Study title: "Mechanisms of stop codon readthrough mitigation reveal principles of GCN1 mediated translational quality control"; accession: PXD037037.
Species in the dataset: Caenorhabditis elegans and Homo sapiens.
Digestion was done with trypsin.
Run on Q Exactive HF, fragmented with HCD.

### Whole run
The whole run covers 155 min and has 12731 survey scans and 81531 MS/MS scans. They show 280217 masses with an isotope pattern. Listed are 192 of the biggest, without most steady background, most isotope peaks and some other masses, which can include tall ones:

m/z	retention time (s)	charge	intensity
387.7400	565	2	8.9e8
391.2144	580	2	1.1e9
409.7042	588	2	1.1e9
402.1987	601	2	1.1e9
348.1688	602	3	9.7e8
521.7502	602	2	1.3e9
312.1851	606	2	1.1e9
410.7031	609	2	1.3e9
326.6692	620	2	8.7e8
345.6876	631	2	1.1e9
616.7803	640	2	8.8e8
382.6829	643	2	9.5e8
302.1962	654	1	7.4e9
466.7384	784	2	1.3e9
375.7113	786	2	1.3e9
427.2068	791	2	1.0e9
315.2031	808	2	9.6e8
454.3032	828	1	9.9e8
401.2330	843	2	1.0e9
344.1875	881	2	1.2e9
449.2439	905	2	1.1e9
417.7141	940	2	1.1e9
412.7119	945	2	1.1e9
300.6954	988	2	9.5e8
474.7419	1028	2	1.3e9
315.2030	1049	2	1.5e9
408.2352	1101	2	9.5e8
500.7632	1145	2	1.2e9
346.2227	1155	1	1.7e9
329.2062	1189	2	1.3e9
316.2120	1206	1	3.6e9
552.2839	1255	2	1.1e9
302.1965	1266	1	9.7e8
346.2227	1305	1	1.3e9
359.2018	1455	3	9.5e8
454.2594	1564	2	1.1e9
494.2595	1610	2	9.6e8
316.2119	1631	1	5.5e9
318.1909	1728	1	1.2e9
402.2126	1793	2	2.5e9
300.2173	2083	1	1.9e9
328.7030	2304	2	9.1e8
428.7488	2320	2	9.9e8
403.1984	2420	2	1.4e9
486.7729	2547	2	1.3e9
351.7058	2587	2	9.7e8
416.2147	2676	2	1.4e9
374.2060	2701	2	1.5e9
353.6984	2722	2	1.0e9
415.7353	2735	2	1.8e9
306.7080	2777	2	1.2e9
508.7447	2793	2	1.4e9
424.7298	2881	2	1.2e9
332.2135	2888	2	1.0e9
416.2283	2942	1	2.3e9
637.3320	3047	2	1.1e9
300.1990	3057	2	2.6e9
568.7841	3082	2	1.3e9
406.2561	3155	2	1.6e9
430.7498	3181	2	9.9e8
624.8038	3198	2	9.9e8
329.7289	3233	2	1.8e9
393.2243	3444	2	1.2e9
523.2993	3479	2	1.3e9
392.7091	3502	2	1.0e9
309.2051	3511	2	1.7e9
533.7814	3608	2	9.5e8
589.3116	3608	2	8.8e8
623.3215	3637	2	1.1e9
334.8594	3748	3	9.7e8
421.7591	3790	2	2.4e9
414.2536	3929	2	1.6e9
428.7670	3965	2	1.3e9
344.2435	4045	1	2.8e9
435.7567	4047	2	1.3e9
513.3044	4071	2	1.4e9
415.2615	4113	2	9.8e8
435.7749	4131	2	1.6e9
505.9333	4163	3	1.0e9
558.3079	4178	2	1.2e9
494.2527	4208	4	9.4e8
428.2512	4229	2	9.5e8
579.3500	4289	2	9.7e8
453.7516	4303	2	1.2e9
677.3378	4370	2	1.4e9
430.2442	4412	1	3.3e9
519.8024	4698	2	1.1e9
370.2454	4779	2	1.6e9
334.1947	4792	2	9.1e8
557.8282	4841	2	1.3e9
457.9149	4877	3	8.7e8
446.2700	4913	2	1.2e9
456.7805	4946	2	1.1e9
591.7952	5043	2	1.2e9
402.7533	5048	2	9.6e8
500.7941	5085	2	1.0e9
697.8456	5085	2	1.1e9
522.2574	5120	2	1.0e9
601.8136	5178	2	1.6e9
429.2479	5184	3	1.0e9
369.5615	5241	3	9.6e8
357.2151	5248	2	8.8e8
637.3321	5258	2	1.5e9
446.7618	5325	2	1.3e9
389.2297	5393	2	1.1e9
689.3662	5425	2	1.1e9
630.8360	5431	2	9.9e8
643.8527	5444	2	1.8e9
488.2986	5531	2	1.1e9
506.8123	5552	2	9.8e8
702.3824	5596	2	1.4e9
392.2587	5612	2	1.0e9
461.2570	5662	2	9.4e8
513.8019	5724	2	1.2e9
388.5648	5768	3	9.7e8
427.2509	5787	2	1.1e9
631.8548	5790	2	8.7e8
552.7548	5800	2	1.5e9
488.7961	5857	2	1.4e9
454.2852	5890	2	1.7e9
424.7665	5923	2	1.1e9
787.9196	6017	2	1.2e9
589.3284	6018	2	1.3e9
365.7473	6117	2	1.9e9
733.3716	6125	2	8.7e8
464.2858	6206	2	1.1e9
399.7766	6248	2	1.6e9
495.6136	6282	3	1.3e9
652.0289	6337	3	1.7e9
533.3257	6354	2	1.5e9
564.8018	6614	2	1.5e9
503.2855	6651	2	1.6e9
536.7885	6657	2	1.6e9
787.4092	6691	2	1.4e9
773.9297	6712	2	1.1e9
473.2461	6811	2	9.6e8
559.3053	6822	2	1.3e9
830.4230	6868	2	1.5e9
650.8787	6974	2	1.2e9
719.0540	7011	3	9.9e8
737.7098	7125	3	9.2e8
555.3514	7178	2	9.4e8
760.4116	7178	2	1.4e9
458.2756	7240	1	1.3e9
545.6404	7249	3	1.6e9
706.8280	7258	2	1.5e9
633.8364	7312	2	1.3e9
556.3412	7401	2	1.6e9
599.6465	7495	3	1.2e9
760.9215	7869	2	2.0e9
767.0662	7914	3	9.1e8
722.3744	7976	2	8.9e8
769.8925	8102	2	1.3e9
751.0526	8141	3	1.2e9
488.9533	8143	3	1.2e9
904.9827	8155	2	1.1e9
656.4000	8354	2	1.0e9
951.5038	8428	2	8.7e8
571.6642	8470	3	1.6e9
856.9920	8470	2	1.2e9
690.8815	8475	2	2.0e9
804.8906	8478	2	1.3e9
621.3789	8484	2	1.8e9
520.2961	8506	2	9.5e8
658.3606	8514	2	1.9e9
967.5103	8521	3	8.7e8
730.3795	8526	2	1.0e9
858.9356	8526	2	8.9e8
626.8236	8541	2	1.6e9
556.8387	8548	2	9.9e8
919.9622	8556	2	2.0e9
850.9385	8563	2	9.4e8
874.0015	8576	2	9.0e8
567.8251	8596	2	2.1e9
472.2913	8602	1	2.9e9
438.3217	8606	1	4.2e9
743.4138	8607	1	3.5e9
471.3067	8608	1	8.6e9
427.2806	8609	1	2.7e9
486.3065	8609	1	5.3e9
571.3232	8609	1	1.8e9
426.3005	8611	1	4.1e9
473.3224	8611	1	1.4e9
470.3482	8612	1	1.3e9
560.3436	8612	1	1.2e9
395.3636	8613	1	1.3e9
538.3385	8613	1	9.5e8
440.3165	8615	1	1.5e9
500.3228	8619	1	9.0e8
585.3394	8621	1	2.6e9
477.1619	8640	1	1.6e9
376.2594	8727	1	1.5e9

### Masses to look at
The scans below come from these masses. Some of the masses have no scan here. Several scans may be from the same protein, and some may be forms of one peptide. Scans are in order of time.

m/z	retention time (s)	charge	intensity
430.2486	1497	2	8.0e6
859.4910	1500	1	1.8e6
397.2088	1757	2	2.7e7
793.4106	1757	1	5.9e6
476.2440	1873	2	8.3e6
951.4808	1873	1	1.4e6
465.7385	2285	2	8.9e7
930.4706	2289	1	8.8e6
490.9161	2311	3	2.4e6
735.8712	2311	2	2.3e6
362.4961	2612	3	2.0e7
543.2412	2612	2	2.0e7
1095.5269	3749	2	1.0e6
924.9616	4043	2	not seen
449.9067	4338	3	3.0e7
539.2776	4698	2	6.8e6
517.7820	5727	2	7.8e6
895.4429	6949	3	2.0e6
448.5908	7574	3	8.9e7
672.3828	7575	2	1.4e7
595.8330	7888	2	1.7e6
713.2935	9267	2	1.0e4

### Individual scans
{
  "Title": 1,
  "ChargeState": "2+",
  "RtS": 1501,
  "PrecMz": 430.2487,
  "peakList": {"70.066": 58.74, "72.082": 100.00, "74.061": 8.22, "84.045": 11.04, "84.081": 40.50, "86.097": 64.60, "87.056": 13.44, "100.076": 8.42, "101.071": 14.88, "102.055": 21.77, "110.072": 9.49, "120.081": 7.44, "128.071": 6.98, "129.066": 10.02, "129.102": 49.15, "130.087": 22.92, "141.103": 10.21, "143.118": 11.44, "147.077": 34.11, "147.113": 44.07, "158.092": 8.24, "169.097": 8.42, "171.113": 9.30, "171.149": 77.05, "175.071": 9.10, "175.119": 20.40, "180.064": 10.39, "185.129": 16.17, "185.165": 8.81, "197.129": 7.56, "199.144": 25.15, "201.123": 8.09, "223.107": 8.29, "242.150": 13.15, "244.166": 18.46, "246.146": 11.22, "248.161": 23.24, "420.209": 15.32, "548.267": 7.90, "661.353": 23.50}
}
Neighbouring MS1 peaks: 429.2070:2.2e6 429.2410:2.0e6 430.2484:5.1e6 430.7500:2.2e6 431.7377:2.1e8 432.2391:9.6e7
Annotation: 147.11 (y_1 +K), 248.16 (y_2 +T), 420.21 (y_4 +GD), 548.27 (y_5 +Q), 661.35 (y_6 +L), 199.14 (b_2 +VV), 129.10 (y_1-H2O), 130.09 (y_1-NH3), 171.15 (a_2), 242.15 (internal LQ), 72.08 (imm(V)), 74.06 (imm(T)), 84.05 (imm(Q-NH3)), 84.08 (imm(K-NH3)), 86.10 (imm(L/I)), 101.07 (imm(Q))
Plausible peptides:
- VVLQGDTK (99%)
Protein: Vitelline membrane outer layer protein 1 (CELE_Y57G11A.2, G5EBG1)

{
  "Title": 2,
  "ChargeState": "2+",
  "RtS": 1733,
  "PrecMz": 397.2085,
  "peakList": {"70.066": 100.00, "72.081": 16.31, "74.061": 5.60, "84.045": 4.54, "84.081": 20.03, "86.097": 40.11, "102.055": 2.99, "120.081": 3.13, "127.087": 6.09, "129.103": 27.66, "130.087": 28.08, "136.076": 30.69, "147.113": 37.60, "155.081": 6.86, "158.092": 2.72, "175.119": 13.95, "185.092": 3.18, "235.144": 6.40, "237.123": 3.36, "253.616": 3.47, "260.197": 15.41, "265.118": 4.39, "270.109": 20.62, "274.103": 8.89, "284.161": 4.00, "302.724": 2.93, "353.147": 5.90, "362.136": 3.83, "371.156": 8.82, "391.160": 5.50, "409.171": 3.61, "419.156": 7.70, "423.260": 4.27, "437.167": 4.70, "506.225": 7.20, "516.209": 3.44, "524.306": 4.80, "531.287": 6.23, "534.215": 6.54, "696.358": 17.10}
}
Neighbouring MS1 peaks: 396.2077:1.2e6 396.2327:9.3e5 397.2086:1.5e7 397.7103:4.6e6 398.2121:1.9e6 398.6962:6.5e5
Annotation: 147.11 (y_1 +K), 260.20 (y_2 +L), 423.26 (y_3 +Y), 524.31 (y_4 +T), 696.36 (y_6 +GD), 155.08 (b_2 +PG), 270.11 (b_3 +D), 371.16 (b_4 +T), 534.22 (b_5 +Y), 129.10 (y_1-H2O), 130.09 (y_1-NH3), 353.15 (b_4-H2O), 516.21 (b_5-H2O), 127.09 (a_2), 506.23 (a_5), 237.12 (internal TY-CO), 265.12 (internal TY), 274.10 (internal GDT), 437.17 (internal GDTY), 70.07 (imm(P)), 74.06 (imm(T)), 84.08 (imm(K-NH3)), 86.10 (imm(L/I)), 136.08 (imm(Y))
Plausible peptides:
- PGDTYLK (99%)
Protein: ATP synthase subunit a (atp-6, P24888)

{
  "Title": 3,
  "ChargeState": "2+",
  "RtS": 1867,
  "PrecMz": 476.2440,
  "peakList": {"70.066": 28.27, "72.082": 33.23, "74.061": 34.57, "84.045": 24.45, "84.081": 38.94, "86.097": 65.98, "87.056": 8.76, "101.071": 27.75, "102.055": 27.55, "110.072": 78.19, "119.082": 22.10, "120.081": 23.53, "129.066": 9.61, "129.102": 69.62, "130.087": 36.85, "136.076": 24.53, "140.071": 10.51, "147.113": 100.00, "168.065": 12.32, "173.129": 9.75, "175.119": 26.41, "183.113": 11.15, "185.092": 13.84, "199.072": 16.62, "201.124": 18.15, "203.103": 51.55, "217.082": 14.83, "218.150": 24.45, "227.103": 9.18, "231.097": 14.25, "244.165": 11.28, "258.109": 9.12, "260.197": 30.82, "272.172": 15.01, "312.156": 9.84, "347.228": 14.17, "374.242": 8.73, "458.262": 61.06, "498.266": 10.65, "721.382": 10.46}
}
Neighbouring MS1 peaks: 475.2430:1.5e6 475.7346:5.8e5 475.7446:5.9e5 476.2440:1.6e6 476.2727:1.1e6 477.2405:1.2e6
Annotation: 147.11 (y_1 +K), 218.15 (y_2 +A), 721.38 (y_6), 231.10 (b_2 +TE), 129.10 (y_1-H2O), 130.09 (y_1-NH3), 201.12 (y_2-NH3), 74.06 (a_1), 203.10 (a_2), 72.08 (imm(V)), 84.05 (imm(E-H2O)), 84.08 (imm(K-NH3)), 101.07 (imm(Q)), 102.06 (imm(E)), 120.08 (imm(F))
Plausible peptides:
- TEQEFVAK (90%)
Protein: Vitelline membrane outer layer protein 1 (CELE_Y57G11A.2, G5EBG1)

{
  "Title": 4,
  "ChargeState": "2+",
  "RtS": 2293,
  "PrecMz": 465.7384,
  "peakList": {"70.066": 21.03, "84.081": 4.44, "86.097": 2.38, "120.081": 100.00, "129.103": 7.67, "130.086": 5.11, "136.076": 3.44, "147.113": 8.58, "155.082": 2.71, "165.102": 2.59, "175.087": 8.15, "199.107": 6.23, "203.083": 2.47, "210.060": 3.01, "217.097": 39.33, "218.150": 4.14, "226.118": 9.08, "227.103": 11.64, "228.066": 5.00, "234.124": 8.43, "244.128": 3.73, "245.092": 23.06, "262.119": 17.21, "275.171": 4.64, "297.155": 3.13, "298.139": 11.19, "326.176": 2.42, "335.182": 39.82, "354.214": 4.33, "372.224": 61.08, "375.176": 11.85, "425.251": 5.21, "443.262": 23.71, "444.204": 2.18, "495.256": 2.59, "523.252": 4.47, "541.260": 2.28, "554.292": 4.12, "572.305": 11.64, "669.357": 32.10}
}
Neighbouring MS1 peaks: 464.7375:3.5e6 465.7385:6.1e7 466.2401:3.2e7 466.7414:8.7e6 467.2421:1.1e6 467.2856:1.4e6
Annotation: 147.11 (y_1 +K), 218.15 (y_2 +A), 275.17 (y_3 +G), 372.22 (y_4 +P), 443.26 (y_5 +A), 572.31 (y_6 +E), 669.36 (y_7 +P), 335.18 (y_7++), 262.12 (b_2 +FN), 129.10 (y_1-H2O), 130.09 (y_1-NH3), 354.21 (y_4-H2O), 554.29 (y_6-H2O), 326.18 (y_7-H2O++), 245.09 (b_2-NH3), 234.12 (a_2), 155.08 (internal PG), 199.11 (internal PE-CO), 226.12 (internal APG), 227.10 (internal PE), 297.16 (internal APGA), 298.14 (internal PEA), 523.25 (internal PEAPGA), 70.07 (imm(P)), 84.08 (imm(K-NH3)), 120.08 (imm(F))
Plausible peptides:
- FNPEAPGAK (99%)
Protein: Succinate dehydrogenase [ubiquinone] iron-sulfur subunit, mitochondrial (sdhb-1, Q09545)

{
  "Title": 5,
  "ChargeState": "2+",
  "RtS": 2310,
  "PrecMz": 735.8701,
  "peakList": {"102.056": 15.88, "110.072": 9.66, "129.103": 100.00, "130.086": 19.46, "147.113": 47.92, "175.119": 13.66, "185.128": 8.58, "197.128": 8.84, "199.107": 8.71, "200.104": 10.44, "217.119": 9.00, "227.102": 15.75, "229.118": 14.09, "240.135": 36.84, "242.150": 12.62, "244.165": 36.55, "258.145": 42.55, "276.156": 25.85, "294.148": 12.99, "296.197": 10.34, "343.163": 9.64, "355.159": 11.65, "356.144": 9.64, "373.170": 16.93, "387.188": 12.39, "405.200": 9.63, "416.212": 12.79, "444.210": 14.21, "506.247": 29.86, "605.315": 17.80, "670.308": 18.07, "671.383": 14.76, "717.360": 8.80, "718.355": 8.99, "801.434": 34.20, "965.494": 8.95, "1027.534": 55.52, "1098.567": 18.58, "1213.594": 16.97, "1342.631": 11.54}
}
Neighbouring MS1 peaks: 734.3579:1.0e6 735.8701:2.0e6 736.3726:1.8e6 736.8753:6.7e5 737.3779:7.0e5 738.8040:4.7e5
Annotation: 147.11 (y_1 +K), 276.16 (y_2 +E), 405.20 (y_3 +E), 506.25 (y_4 +T), 605.32 (y_5 +V), 801.43 (y_7 +PV), 1027.53 (y_9 +PE), 1098.57 (y_10 +A), 1213.59 (y_11 +D), 1342.63 (y_12 +E), 258.15 (b_2 +KE), 373.17 (b_3 +D), 444.21 (b_4 +A), 670.31 (b_6 +PE), 965.49 (b_9 +PVV), 129.10 (y_1-H2O), 130.09 (y_1-NH3), 387.19 (y_3-H2O), 240.14 (b_2-H2O), 355.16 (b_3-H2O), 356.14 (b_3-NH3), 416.21 (a_4), 197.13 (internal PV), 199.11 (internal PE-CO), 227.10 (internal PE), 296.20 (internal PVV), 102.06 (imm(E))
Plausible peptides:
- KEDAPEPVVTEEK (99%)
Protein: AT hook Transcription Factor family (attf-2, O17406)

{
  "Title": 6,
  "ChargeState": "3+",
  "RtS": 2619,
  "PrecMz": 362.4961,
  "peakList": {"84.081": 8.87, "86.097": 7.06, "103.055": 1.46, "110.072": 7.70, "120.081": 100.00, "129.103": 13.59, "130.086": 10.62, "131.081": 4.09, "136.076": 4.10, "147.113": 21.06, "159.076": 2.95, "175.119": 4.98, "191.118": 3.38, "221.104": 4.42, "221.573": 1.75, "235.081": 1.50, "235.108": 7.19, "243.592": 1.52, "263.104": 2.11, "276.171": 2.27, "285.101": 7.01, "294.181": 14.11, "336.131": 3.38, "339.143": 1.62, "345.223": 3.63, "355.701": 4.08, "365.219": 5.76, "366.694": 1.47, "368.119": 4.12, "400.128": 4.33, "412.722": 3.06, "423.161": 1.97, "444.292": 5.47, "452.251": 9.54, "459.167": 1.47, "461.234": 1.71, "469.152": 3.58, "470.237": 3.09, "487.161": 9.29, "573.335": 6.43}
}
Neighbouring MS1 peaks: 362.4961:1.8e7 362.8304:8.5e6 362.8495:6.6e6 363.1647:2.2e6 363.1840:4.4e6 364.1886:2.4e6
Annotation: 147.11 (y_1 +K), 294.18 (y_2 +F), 365.22 (y_3 +A), 452.25 (y_4 +S), 285.10 (b_2 +M(+15.99)H), 400.13 (b_3 +D), 487.16 (b_4 +S), 129.10 (y_1-H2O), 130.09 (y_1-NH3), 276.17 (y_2-H2O), 221.10 (b_2-CH4SO), 336.13 (b_3-CH4SO), 423.16 (b_4-CH4SO), 469.15 (b_4-H2O), 235.08 (b_4-H2O++), 459.17 (a_4), 131.08 (internal SA-CO), 159.08 (internal SA), 235.11 (internal SF), 84.08 (imm(K-NH3)), 110.07 (imm(H)), 120.08 (imm(F))
Plausible peptides:
- M(+15.99)HDSFSAFK (99%)
Protein: Succinate dehydrogenase [ubiquinone] iron-sulfur subunit, mitochondrial (sdhb-1, Q09545)

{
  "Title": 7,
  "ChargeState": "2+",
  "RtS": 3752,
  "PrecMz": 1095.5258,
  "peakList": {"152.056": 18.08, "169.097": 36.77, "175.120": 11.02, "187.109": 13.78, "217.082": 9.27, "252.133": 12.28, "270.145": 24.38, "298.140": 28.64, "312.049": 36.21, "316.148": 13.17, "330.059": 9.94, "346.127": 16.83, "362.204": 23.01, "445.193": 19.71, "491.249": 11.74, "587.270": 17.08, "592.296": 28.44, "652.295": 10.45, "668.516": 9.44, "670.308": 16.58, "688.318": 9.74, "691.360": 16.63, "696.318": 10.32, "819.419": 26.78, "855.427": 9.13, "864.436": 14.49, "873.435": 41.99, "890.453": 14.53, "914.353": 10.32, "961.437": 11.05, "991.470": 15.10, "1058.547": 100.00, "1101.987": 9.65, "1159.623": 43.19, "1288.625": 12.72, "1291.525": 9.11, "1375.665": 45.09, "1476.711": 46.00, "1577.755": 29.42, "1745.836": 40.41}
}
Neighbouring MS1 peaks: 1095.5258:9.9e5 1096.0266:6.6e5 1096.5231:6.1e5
Annotation: 362.20 (y_3 +SQK), 491.25 (y_4 +E), 592.30 (y_5 +T), 691.36 (y_6 +V), 819.42 (y_7 +Q), 890.45 (y_8 +A), 1058.55 (y_10 +PA), 1288.63 (y_12 +ET), 1375.67 (y_13 +S), 1476.71 (y_14 +T), 1577.76 (y_15 +T), 1745.84 (y_17 +PA), 873.44 (y_17++), 187.11 (b_2 +VS), 316.15 (b_3 +E), 445.19 (b_4 +E), 864.44 (y_17-H2O++), 169.10 (b_2-H2O), 298.14 (b_3-H2O), 696.32 (b_7-H2O), 217.08 (internal SE), 252.13 (internal PAT-H2O), 270.15 (internal PAT)
Plausible peptides:
- VSEEPATTSETPAAQVTESQK (99%)
Protein: AT hook Transcription Factor family (attf-2, O17406)

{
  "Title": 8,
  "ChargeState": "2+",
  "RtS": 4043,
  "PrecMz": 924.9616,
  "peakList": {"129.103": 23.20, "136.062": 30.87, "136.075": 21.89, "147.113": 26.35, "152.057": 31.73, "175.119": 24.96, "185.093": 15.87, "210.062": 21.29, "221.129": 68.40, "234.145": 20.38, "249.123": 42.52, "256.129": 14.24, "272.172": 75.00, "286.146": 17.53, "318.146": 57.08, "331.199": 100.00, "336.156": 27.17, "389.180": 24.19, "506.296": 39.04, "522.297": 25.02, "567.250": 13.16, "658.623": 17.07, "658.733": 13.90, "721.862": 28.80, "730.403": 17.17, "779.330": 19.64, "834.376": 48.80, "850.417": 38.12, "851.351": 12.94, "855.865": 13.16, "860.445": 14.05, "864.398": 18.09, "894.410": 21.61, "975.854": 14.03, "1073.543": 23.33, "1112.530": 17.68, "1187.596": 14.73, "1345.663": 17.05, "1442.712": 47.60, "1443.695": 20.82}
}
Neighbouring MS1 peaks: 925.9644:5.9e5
Annotation: 147.11 (y_1 +K), 234.15 (y_2 +S), 331.20 (y_3 +P), 730.40 (y_7), 1073.54 (y_10 +SQQ), 1187.60 (y_11 +N), 1345.66 (y_13 +SA), 1442.71 (y_14 +P), 721.86 (y_14++), 249.12 (b_2 +TF), 336.16 (b_3 +S), 129.10 (y_1-H2O), 318.15 (b_3-H2O), 389.18 (b_4-H2O), 221.13 (a_2), 185.09 (internal PS), 256.13 (internal SAP)
Plausible peptides:
- TFSAPSANSQQGTQLPSK (99%)
Protein: Tropomodulin (unc-94, O01479)

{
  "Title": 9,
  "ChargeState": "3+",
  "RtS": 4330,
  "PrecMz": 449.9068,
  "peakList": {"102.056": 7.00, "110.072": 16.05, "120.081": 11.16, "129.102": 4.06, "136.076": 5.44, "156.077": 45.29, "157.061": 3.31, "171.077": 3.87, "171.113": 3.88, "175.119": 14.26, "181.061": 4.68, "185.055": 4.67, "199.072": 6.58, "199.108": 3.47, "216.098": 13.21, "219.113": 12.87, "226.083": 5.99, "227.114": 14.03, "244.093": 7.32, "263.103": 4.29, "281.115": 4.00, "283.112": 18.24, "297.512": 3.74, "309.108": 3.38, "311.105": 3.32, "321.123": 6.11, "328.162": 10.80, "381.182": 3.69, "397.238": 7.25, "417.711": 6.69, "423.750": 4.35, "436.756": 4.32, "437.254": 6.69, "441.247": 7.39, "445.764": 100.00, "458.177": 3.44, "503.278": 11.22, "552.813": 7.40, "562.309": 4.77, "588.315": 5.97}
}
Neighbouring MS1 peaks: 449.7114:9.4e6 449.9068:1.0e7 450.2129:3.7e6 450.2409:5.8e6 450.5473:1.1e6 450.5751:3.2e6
Annotation: 175.12 (y_1 +R), 397.24 (y_6++), 445.76 (y_7++ +P), 503.28 (y_8++ +D), 552.81 (y_9++ +V), 244.09 (b_2 +NE), 562.31 (y_4-NH3), 436.76 (y_7-H2O++), 437.25 (y_7-NH3++), 226.08 (b_2-H2O), 216.10 (a_2), 171.11 (internal PT-CO), 199.11 (internal PT), 102.06 (imm(E)), 120.08 (imm(F))
Plausible peptides:
- NEVDPTLTFRR (99%)
Protein: Succinate dehydrogenase [ubiquinone] iron-sulfur subunit, mitochondrial (sdhb-1, Q09545)

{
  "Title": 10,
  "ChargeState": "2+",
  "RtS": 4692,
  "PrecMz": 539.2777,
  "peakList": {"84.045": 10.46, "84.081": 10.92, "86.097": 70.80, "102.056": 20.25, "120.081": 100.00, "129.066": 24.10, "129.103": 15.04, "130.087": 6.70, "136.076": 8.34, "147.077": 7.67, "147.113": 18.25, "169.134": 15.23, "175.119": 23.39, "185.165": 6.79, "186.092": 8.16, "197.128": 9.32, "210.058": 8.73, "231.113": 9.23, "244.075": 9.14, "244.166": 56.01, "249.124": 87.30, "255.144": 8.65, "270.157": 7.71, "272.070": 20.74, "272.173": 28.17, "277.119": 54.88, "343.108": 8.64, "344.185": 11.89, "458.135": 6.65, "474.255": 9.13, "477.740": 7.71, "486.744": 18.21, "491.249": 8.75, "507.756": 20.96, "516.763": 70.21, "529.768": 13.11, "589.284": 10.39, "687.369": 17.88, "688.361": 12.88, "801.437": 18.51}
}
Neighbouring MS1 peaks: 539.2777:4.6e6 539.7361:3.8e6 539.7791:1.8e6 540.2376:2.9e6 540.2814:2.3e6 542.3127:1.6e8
Annotation: 147.11 (y_1 +K), 244.17 (y_2 +P), 474.26 (y_4 +TE), 589.28 (y_5 +D), 801.44 (y_7 +IV), 277.12 (b_2 +FE), 129.10 (y_1-H2O), 130.09 (y_1-NH3), 249.12 (a_2), 84.05 (imm(E-H2O)), 84.08 (imm(K-NH3)), 86.10 (imm(L/I)), 102.06 (imm(E)), 120.08 (imm(F))
Plausible peptides:
- FEIVDTEPK (99%)
Protein: N-alpha-acetyltransferase daf-31 (daf-31, O61219)

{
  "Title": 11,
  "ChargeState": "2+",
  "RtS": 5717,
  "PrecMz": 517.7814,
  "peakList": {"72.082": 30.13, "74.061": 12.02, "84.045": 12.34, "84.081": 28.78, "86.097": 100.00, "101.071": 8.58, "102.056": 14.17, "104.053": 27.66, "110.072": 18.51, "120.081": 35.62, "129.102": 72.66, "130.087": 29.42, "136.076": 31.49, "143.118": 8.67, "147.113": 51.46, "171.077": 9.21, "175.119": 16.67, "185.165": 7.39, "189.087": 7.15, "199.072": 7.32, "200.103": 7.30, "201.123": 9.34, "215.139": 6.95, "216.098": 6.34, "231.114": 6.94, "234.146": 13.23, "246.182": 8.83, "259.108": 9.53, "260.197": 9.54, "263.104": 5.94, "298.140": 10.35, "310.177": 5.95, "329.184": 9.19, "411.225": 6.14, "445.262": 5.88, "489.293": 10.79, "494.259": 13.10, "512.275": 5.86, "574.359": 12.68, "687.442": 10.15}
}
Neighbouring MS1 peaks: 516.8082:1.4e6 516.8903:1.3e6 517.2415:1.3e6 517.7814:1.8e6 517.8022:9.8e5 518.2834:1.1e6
Annotation: 147.11 (y_1 +K), 246.18 (y_2 +V), 574.36 (y_5 +NTL), 687.44 (y_6 +L), 129.10 (y_1-H2O), 130.09 (y_1-NH3), 199.07 (b_2-H2O), 102.06 (a_1), 189.09 (a_2), 215.14 (internal TL), 216.10 (internal NT), 329.18 (internal LNT), 72.08 (imm(V)), 74.06 (imm(T)), 84.05 (imm(E-H2O)), 84.08 (imm(K-NH3)), 86.10 (imm(L/I)), 104.05 (imm(M))
Plausible peptides:
- ESMLNTLVK (98%)
Protein: ATP synthase subunit a (atp-6, P24888)

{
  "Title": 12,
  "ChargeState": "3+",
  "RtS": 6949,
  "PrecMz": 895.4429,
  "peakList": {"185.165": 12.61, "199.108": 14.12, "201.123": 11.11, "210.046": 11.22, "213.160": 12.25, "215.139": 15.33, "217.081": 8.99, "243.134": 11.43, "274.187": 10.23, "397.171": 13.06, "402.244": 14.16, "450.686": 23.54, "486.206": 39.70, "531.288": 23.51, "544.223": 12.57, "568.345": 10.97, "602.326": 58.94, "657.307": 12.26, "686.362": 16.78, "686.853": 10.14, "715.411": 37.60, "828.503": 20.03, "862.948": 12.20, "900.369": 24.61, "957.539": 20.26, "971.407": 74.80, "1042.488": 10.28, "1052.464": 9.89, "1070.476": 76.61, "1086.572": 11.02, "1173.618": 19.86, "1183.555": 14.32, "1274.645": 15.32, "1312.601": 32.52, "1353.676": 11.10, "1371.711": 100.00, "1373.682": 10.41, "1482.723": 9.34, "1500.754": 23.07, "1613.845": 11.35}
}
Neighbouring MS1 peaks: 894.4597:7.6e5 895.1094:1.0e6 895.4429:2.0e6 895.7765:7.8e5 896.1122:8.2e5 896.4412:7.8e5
Annotation: 274.19 (y_2 +VR), 402.24 (y_3 +Q), 531.29 (y_4 +E), 602.33 (y_5 +A), 715.41 (y_6 +L), 828.50 (y_7 +L), 957.54 (y_8 +E), 1086.57 (y_9 +E), 1173.62 (y_10 +S), 1274.65 (y_11 +T), 1371.71 (y_12 +P), 686.36 (y_12++), 1500.75 (y_13 +E), 1613.85 (y_14 +I), 900.37 (b_9), 450.69 (b_9++), 971.41 (b_10 +A), 486.21 (b_10++), 1070.48 (b_11 +V), 1183.56 (b_12 +I), 1312.60 (b_13 +E), 1482.72 (y_13-H2O), 1052.46 (b_11-H2O), 185.17 (internal VI-CO), 199.11 (internal PT), 213.16 (internal VI), 215.14 (internal IE-CO), 217.08 (internal SE), 243.13 (internal IE), 544.22 (internal PTSEE), 657.31 (internal PTSEEL)
Plausible peptides:
- VGHSESSTDAVIEPTSEELLAEQVR picked at isotope +1 (99%)
Protein: Putative esterase F42H10.6 (F42H10.6, P34419)

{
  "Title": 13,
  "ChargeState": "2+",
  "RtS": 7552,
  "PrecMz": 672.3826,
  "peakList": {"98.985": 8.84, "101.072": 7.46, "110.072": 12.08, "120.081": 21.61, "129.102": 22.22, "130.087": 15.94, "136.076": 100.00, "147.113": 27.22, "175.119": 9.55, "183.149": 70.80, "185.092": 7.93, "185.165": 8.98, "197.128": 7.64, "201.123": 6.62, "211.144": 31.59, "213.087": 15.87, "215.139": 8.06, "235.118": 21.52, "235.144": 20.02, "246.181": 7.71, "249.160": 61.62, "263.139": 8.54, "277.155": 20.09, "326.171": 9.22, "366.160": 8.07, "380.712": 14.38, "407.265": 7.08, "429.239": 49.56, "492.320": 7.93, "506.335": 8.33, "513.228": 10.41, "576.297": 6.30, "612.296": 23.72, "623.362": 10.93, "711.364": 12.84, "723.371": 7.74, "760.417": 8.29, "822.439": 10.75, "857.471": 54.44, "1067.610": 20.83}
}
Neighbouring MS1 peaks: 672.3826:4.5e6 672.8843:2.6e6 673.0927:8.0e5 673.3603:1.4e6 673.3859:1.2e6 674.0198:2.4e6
Annotation: 147.11 (y_1 +K), 246.18 (y_2 +V), 492.32 (y_4 +FV), 623.36 (y_5 +M), 760.42 (y_6 +H), 380.71 (y_6++), 857.47 (y_7 +P), 429.24 (y_7++), 1067.61 (y_9 +PL), 277.16 (b_2 +IY), 129.10 (y_1-H2O), 130.09 (y_1-NH3), 249.16 (a_2), 183.15 (internal PL-CO), 211.14 (internal PL), 235.12 (internal PH), 366.16 (internal PHM), 513.23 (internal PHMF), 576.30 (internal PLPHM), 612.30 (internal PHMFV), 711.36 (internal PHMFVV), 110.07 (imm(H)), 120.08 (imm(F)), 136.08 (imm(Y))
Plausible peptides:
- IYPLPHMFVVK (99%)
Protein: Succinate dehydrogenase [ubiquinone] iron-sulfur subunit, mitochondrial (sdhb-1, Q09545)

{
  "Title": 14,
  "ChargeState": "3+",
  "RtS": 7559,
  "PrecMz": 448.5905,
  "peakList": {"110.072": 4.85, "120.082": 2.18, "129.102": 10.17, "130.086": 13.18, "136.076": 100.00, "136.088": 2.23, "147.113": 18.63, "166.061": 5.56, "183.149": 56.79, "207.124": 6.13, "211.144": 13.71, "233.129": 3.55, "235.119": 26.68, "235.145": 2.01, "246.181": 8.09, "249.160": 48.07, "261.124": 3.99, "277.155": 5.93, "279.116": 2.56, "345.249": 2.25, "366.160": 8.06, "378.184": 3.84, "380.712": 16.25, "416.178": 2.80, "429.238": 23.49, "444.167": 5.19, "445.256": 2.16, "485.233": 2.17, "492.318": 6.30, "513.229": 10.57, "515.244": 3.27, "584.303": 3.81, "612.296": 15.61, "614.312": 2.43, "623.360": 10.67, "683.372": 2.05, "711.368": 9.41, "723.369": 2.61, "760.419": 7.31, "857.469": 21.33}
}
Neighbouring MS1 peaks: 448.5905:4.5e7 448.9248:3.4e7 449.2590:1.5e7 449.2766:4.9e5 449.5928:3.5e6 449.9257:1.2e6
Same neutral mass as scan 13, at another charge and at about the same time. Shared peaks include that scan's y_1, y_2, y_4, y_5, y_6, y_6++, y_7 and y_7++.
Annotation: 147.11 (y_1 +K), 246.18 (y_2 +V), 345.25 (y_3 +V), 492.32 (y_4 +F), 623.36 (y_5 +M), 760.42 (y_6 +H), 380.71 (y_6++), 857.47 (y_7 +P), 429.24 (y_7++), 277.16 (b_2 +IY), 129.10 (y_1-H2O), 130.09 (y_1-NH3), 249.16 (a_2), 183.15 (internal PL-CO), 207.12 (internal PH-CO), 211.14 (internal PL), 233.13 (internal YP-CO), 235.12 (internal PH), 261.12 (internal YP), 279.12 (internal MF), 366.16 (internal PHM), 378.18 (internal MFV), 416.18 (internal HMF), 445.26 (internal PLPH), 513.23 (internal PHMF), 515.24 (internal HMFV), 612.30 (internal PHMFV), 711.37 (internal PHMFVV), 723.37 (internal PLPHMF), 110.07 (imm(H)), 120.08 (imm(F)), 136.08 (imm(Y))
Plausible peptides:
- IYPLPHMFVVK (99%)
Protein: Succinate dehydrogenase [ubiquinone] iron-sulfur subunit, mitochondrial (sdhb-1, Q09545)

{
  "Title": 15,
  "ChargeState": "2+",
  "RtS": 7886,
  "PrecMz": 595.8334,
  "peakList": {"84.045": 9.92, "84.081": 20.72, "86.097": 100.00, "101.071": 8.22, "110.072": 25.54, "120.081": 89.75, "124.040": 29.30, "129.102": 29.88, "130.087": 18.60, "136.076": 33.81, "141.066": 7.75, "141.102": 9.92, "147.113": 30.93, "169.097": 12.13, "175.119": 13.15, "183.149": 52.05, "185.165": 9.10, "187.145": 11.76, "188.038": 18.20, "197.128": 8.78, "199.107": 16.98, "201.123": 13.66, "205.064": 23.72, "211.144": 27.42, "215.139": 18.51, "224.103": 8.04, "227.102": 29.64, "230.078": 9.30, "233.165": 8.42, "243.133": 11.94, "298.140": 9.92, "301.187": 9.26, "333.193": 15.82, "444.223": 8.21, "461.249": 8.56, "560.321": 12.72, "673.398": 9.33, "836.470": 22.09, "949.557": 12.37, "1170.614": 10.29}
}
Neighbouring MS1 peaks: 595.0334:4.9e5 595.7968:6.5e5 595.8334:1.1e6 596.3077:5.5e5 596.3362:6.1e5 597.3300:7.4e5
Annotation: 147.11 (y_1 +K), 333.19 (y_2 +W), 461.25 (y_3 +Q), 560.32 (y_4 +V), 673.40 (y_5 +L), 836.47 (y_6 +Y), 949.56 (y_7 +L), 129.10 (y_1-H2O), 130.09 (y_1-NH3), 444.22 (y_3-NH3), 224.10 (b_3-H2O), 84.05 (imm(Q-NH3)), 84.08 (imm(K-NH3)), 86.10 (imm(L/I)), 101.07 (imm(Q)), 136.08 (imm(Y))
Plausible peptides:
- GSPLYLVQWK (99%)
Protein: Chromo domain-containing protein cec-4 (cec-4, Q19972)

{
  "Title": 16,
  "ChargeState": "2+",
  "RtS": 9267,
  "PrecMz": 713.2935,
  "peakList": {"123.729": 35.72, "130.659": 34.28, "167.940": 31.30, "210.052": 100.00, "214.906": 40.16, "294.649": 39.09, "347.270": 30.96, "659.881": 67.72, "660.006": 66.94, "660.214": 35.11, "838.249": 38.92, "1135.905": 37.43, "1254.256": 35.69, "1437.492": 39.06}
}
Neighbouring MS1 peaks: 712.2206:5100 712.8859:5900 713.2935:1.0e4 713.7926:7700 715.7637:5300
Annotation: 660.21 (b_7)
Plausible peptides:
- (-17.03)-QSDDSSGEYAVER (60%)
Protein: Chromo domain-containing protein cec-4 (cec-4, Q19972), if the peptide is right

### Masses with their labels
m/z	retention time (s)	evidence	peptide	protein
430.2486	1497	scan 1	VVLQGDTK	Vitelline membrane outer layer protein 1 (G5EBG1)
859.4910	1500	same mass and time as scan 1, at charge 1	VVLQGDTK	Vitelline membrane outer layer protein 1 (G5EBG1)
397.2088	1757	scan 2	PGDTYLK	atp-6
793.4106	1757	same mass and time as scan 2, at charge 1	PGDTYLK	atp-6
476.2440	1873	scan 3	TEQEFVAK	Vitelline membrane outer layer protein 1 (G5EBG1)
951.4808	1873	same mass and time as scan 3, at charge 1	TEQEFVAK	Vitelline membrane outer layer protein 1 (G5EBG1)
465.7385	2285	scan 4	FNPEAPGAK	sdhb-1
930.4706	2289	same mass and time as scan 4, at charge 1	FNPEAPGAK	sdhb-1
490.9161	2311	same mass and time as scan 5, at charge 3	KEDAPEPVVTEEK	attf-2
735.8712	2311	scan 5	KEDAPEPVVTEEK	attf-2
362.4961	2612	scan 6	M(+15.99)HDSFSAFK	sdhb-1
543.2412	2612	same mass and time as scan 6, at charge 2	M(+15.99)HDSFSAFK	sdhb-1
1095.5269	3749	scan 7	VSEEPATTSETPAAQVTESQK	attf-2
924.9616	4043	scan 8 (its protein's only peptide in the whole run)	TFSAPSANSQQGTQLPSK	unc-94 (rests on one peptide)
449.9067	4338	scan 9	NEVDPTLTFRR	sdhb-1
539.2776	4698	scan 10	FEIVDTEPK	daf-31
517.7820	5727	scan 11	ESMLNTLVK	atp-6
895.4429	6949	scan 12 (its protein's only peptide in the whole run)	VGHSESSTDAVIEPTSEELLAEQVR picked at isotope +1	F42H10.6 (rests on one peptide)
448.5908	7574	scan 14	IYPLPHMFVVK	sdhb-1
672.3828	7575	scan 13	IYPLPHMFVVK	sdhb-1
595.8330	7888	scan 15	GSPLYLVQWK	cec-4
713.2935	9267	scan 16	(-17.03)-QSDDSSGEYAVER (uncertain)	cec-4, if the peptide is right

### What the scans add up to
- Scans 1 and 3: 2 peptides of Vitelline membrane outer layer protein 1 (CELE_Y57G11A.2, G5EBG1). These scans cover residues 144-151 and 244-251 of its 640 residues.
- Scans 2 and 11: 2 peptides of ATP synthase subunit a (atp-6, P24888). These scans cover residues 24-32 and 112-118 of its 199 residues.
- Scans 4, 6, 9, 13 and 14: 4 peptides of Succinate dehydrogenase [ubiquinone] iron-sulfur subunit, mitochondrial (sdhb-1, Q09545). These scans cover residues 61-69, 95-105, 141-151 and 248-256 of its 298 residues.
- Scans 5 and 7: 2 peptides of AT hook Transcription Factor family (attf-2, O17406). These scans cover residues 64-84 and 113-125 of its 415 residues.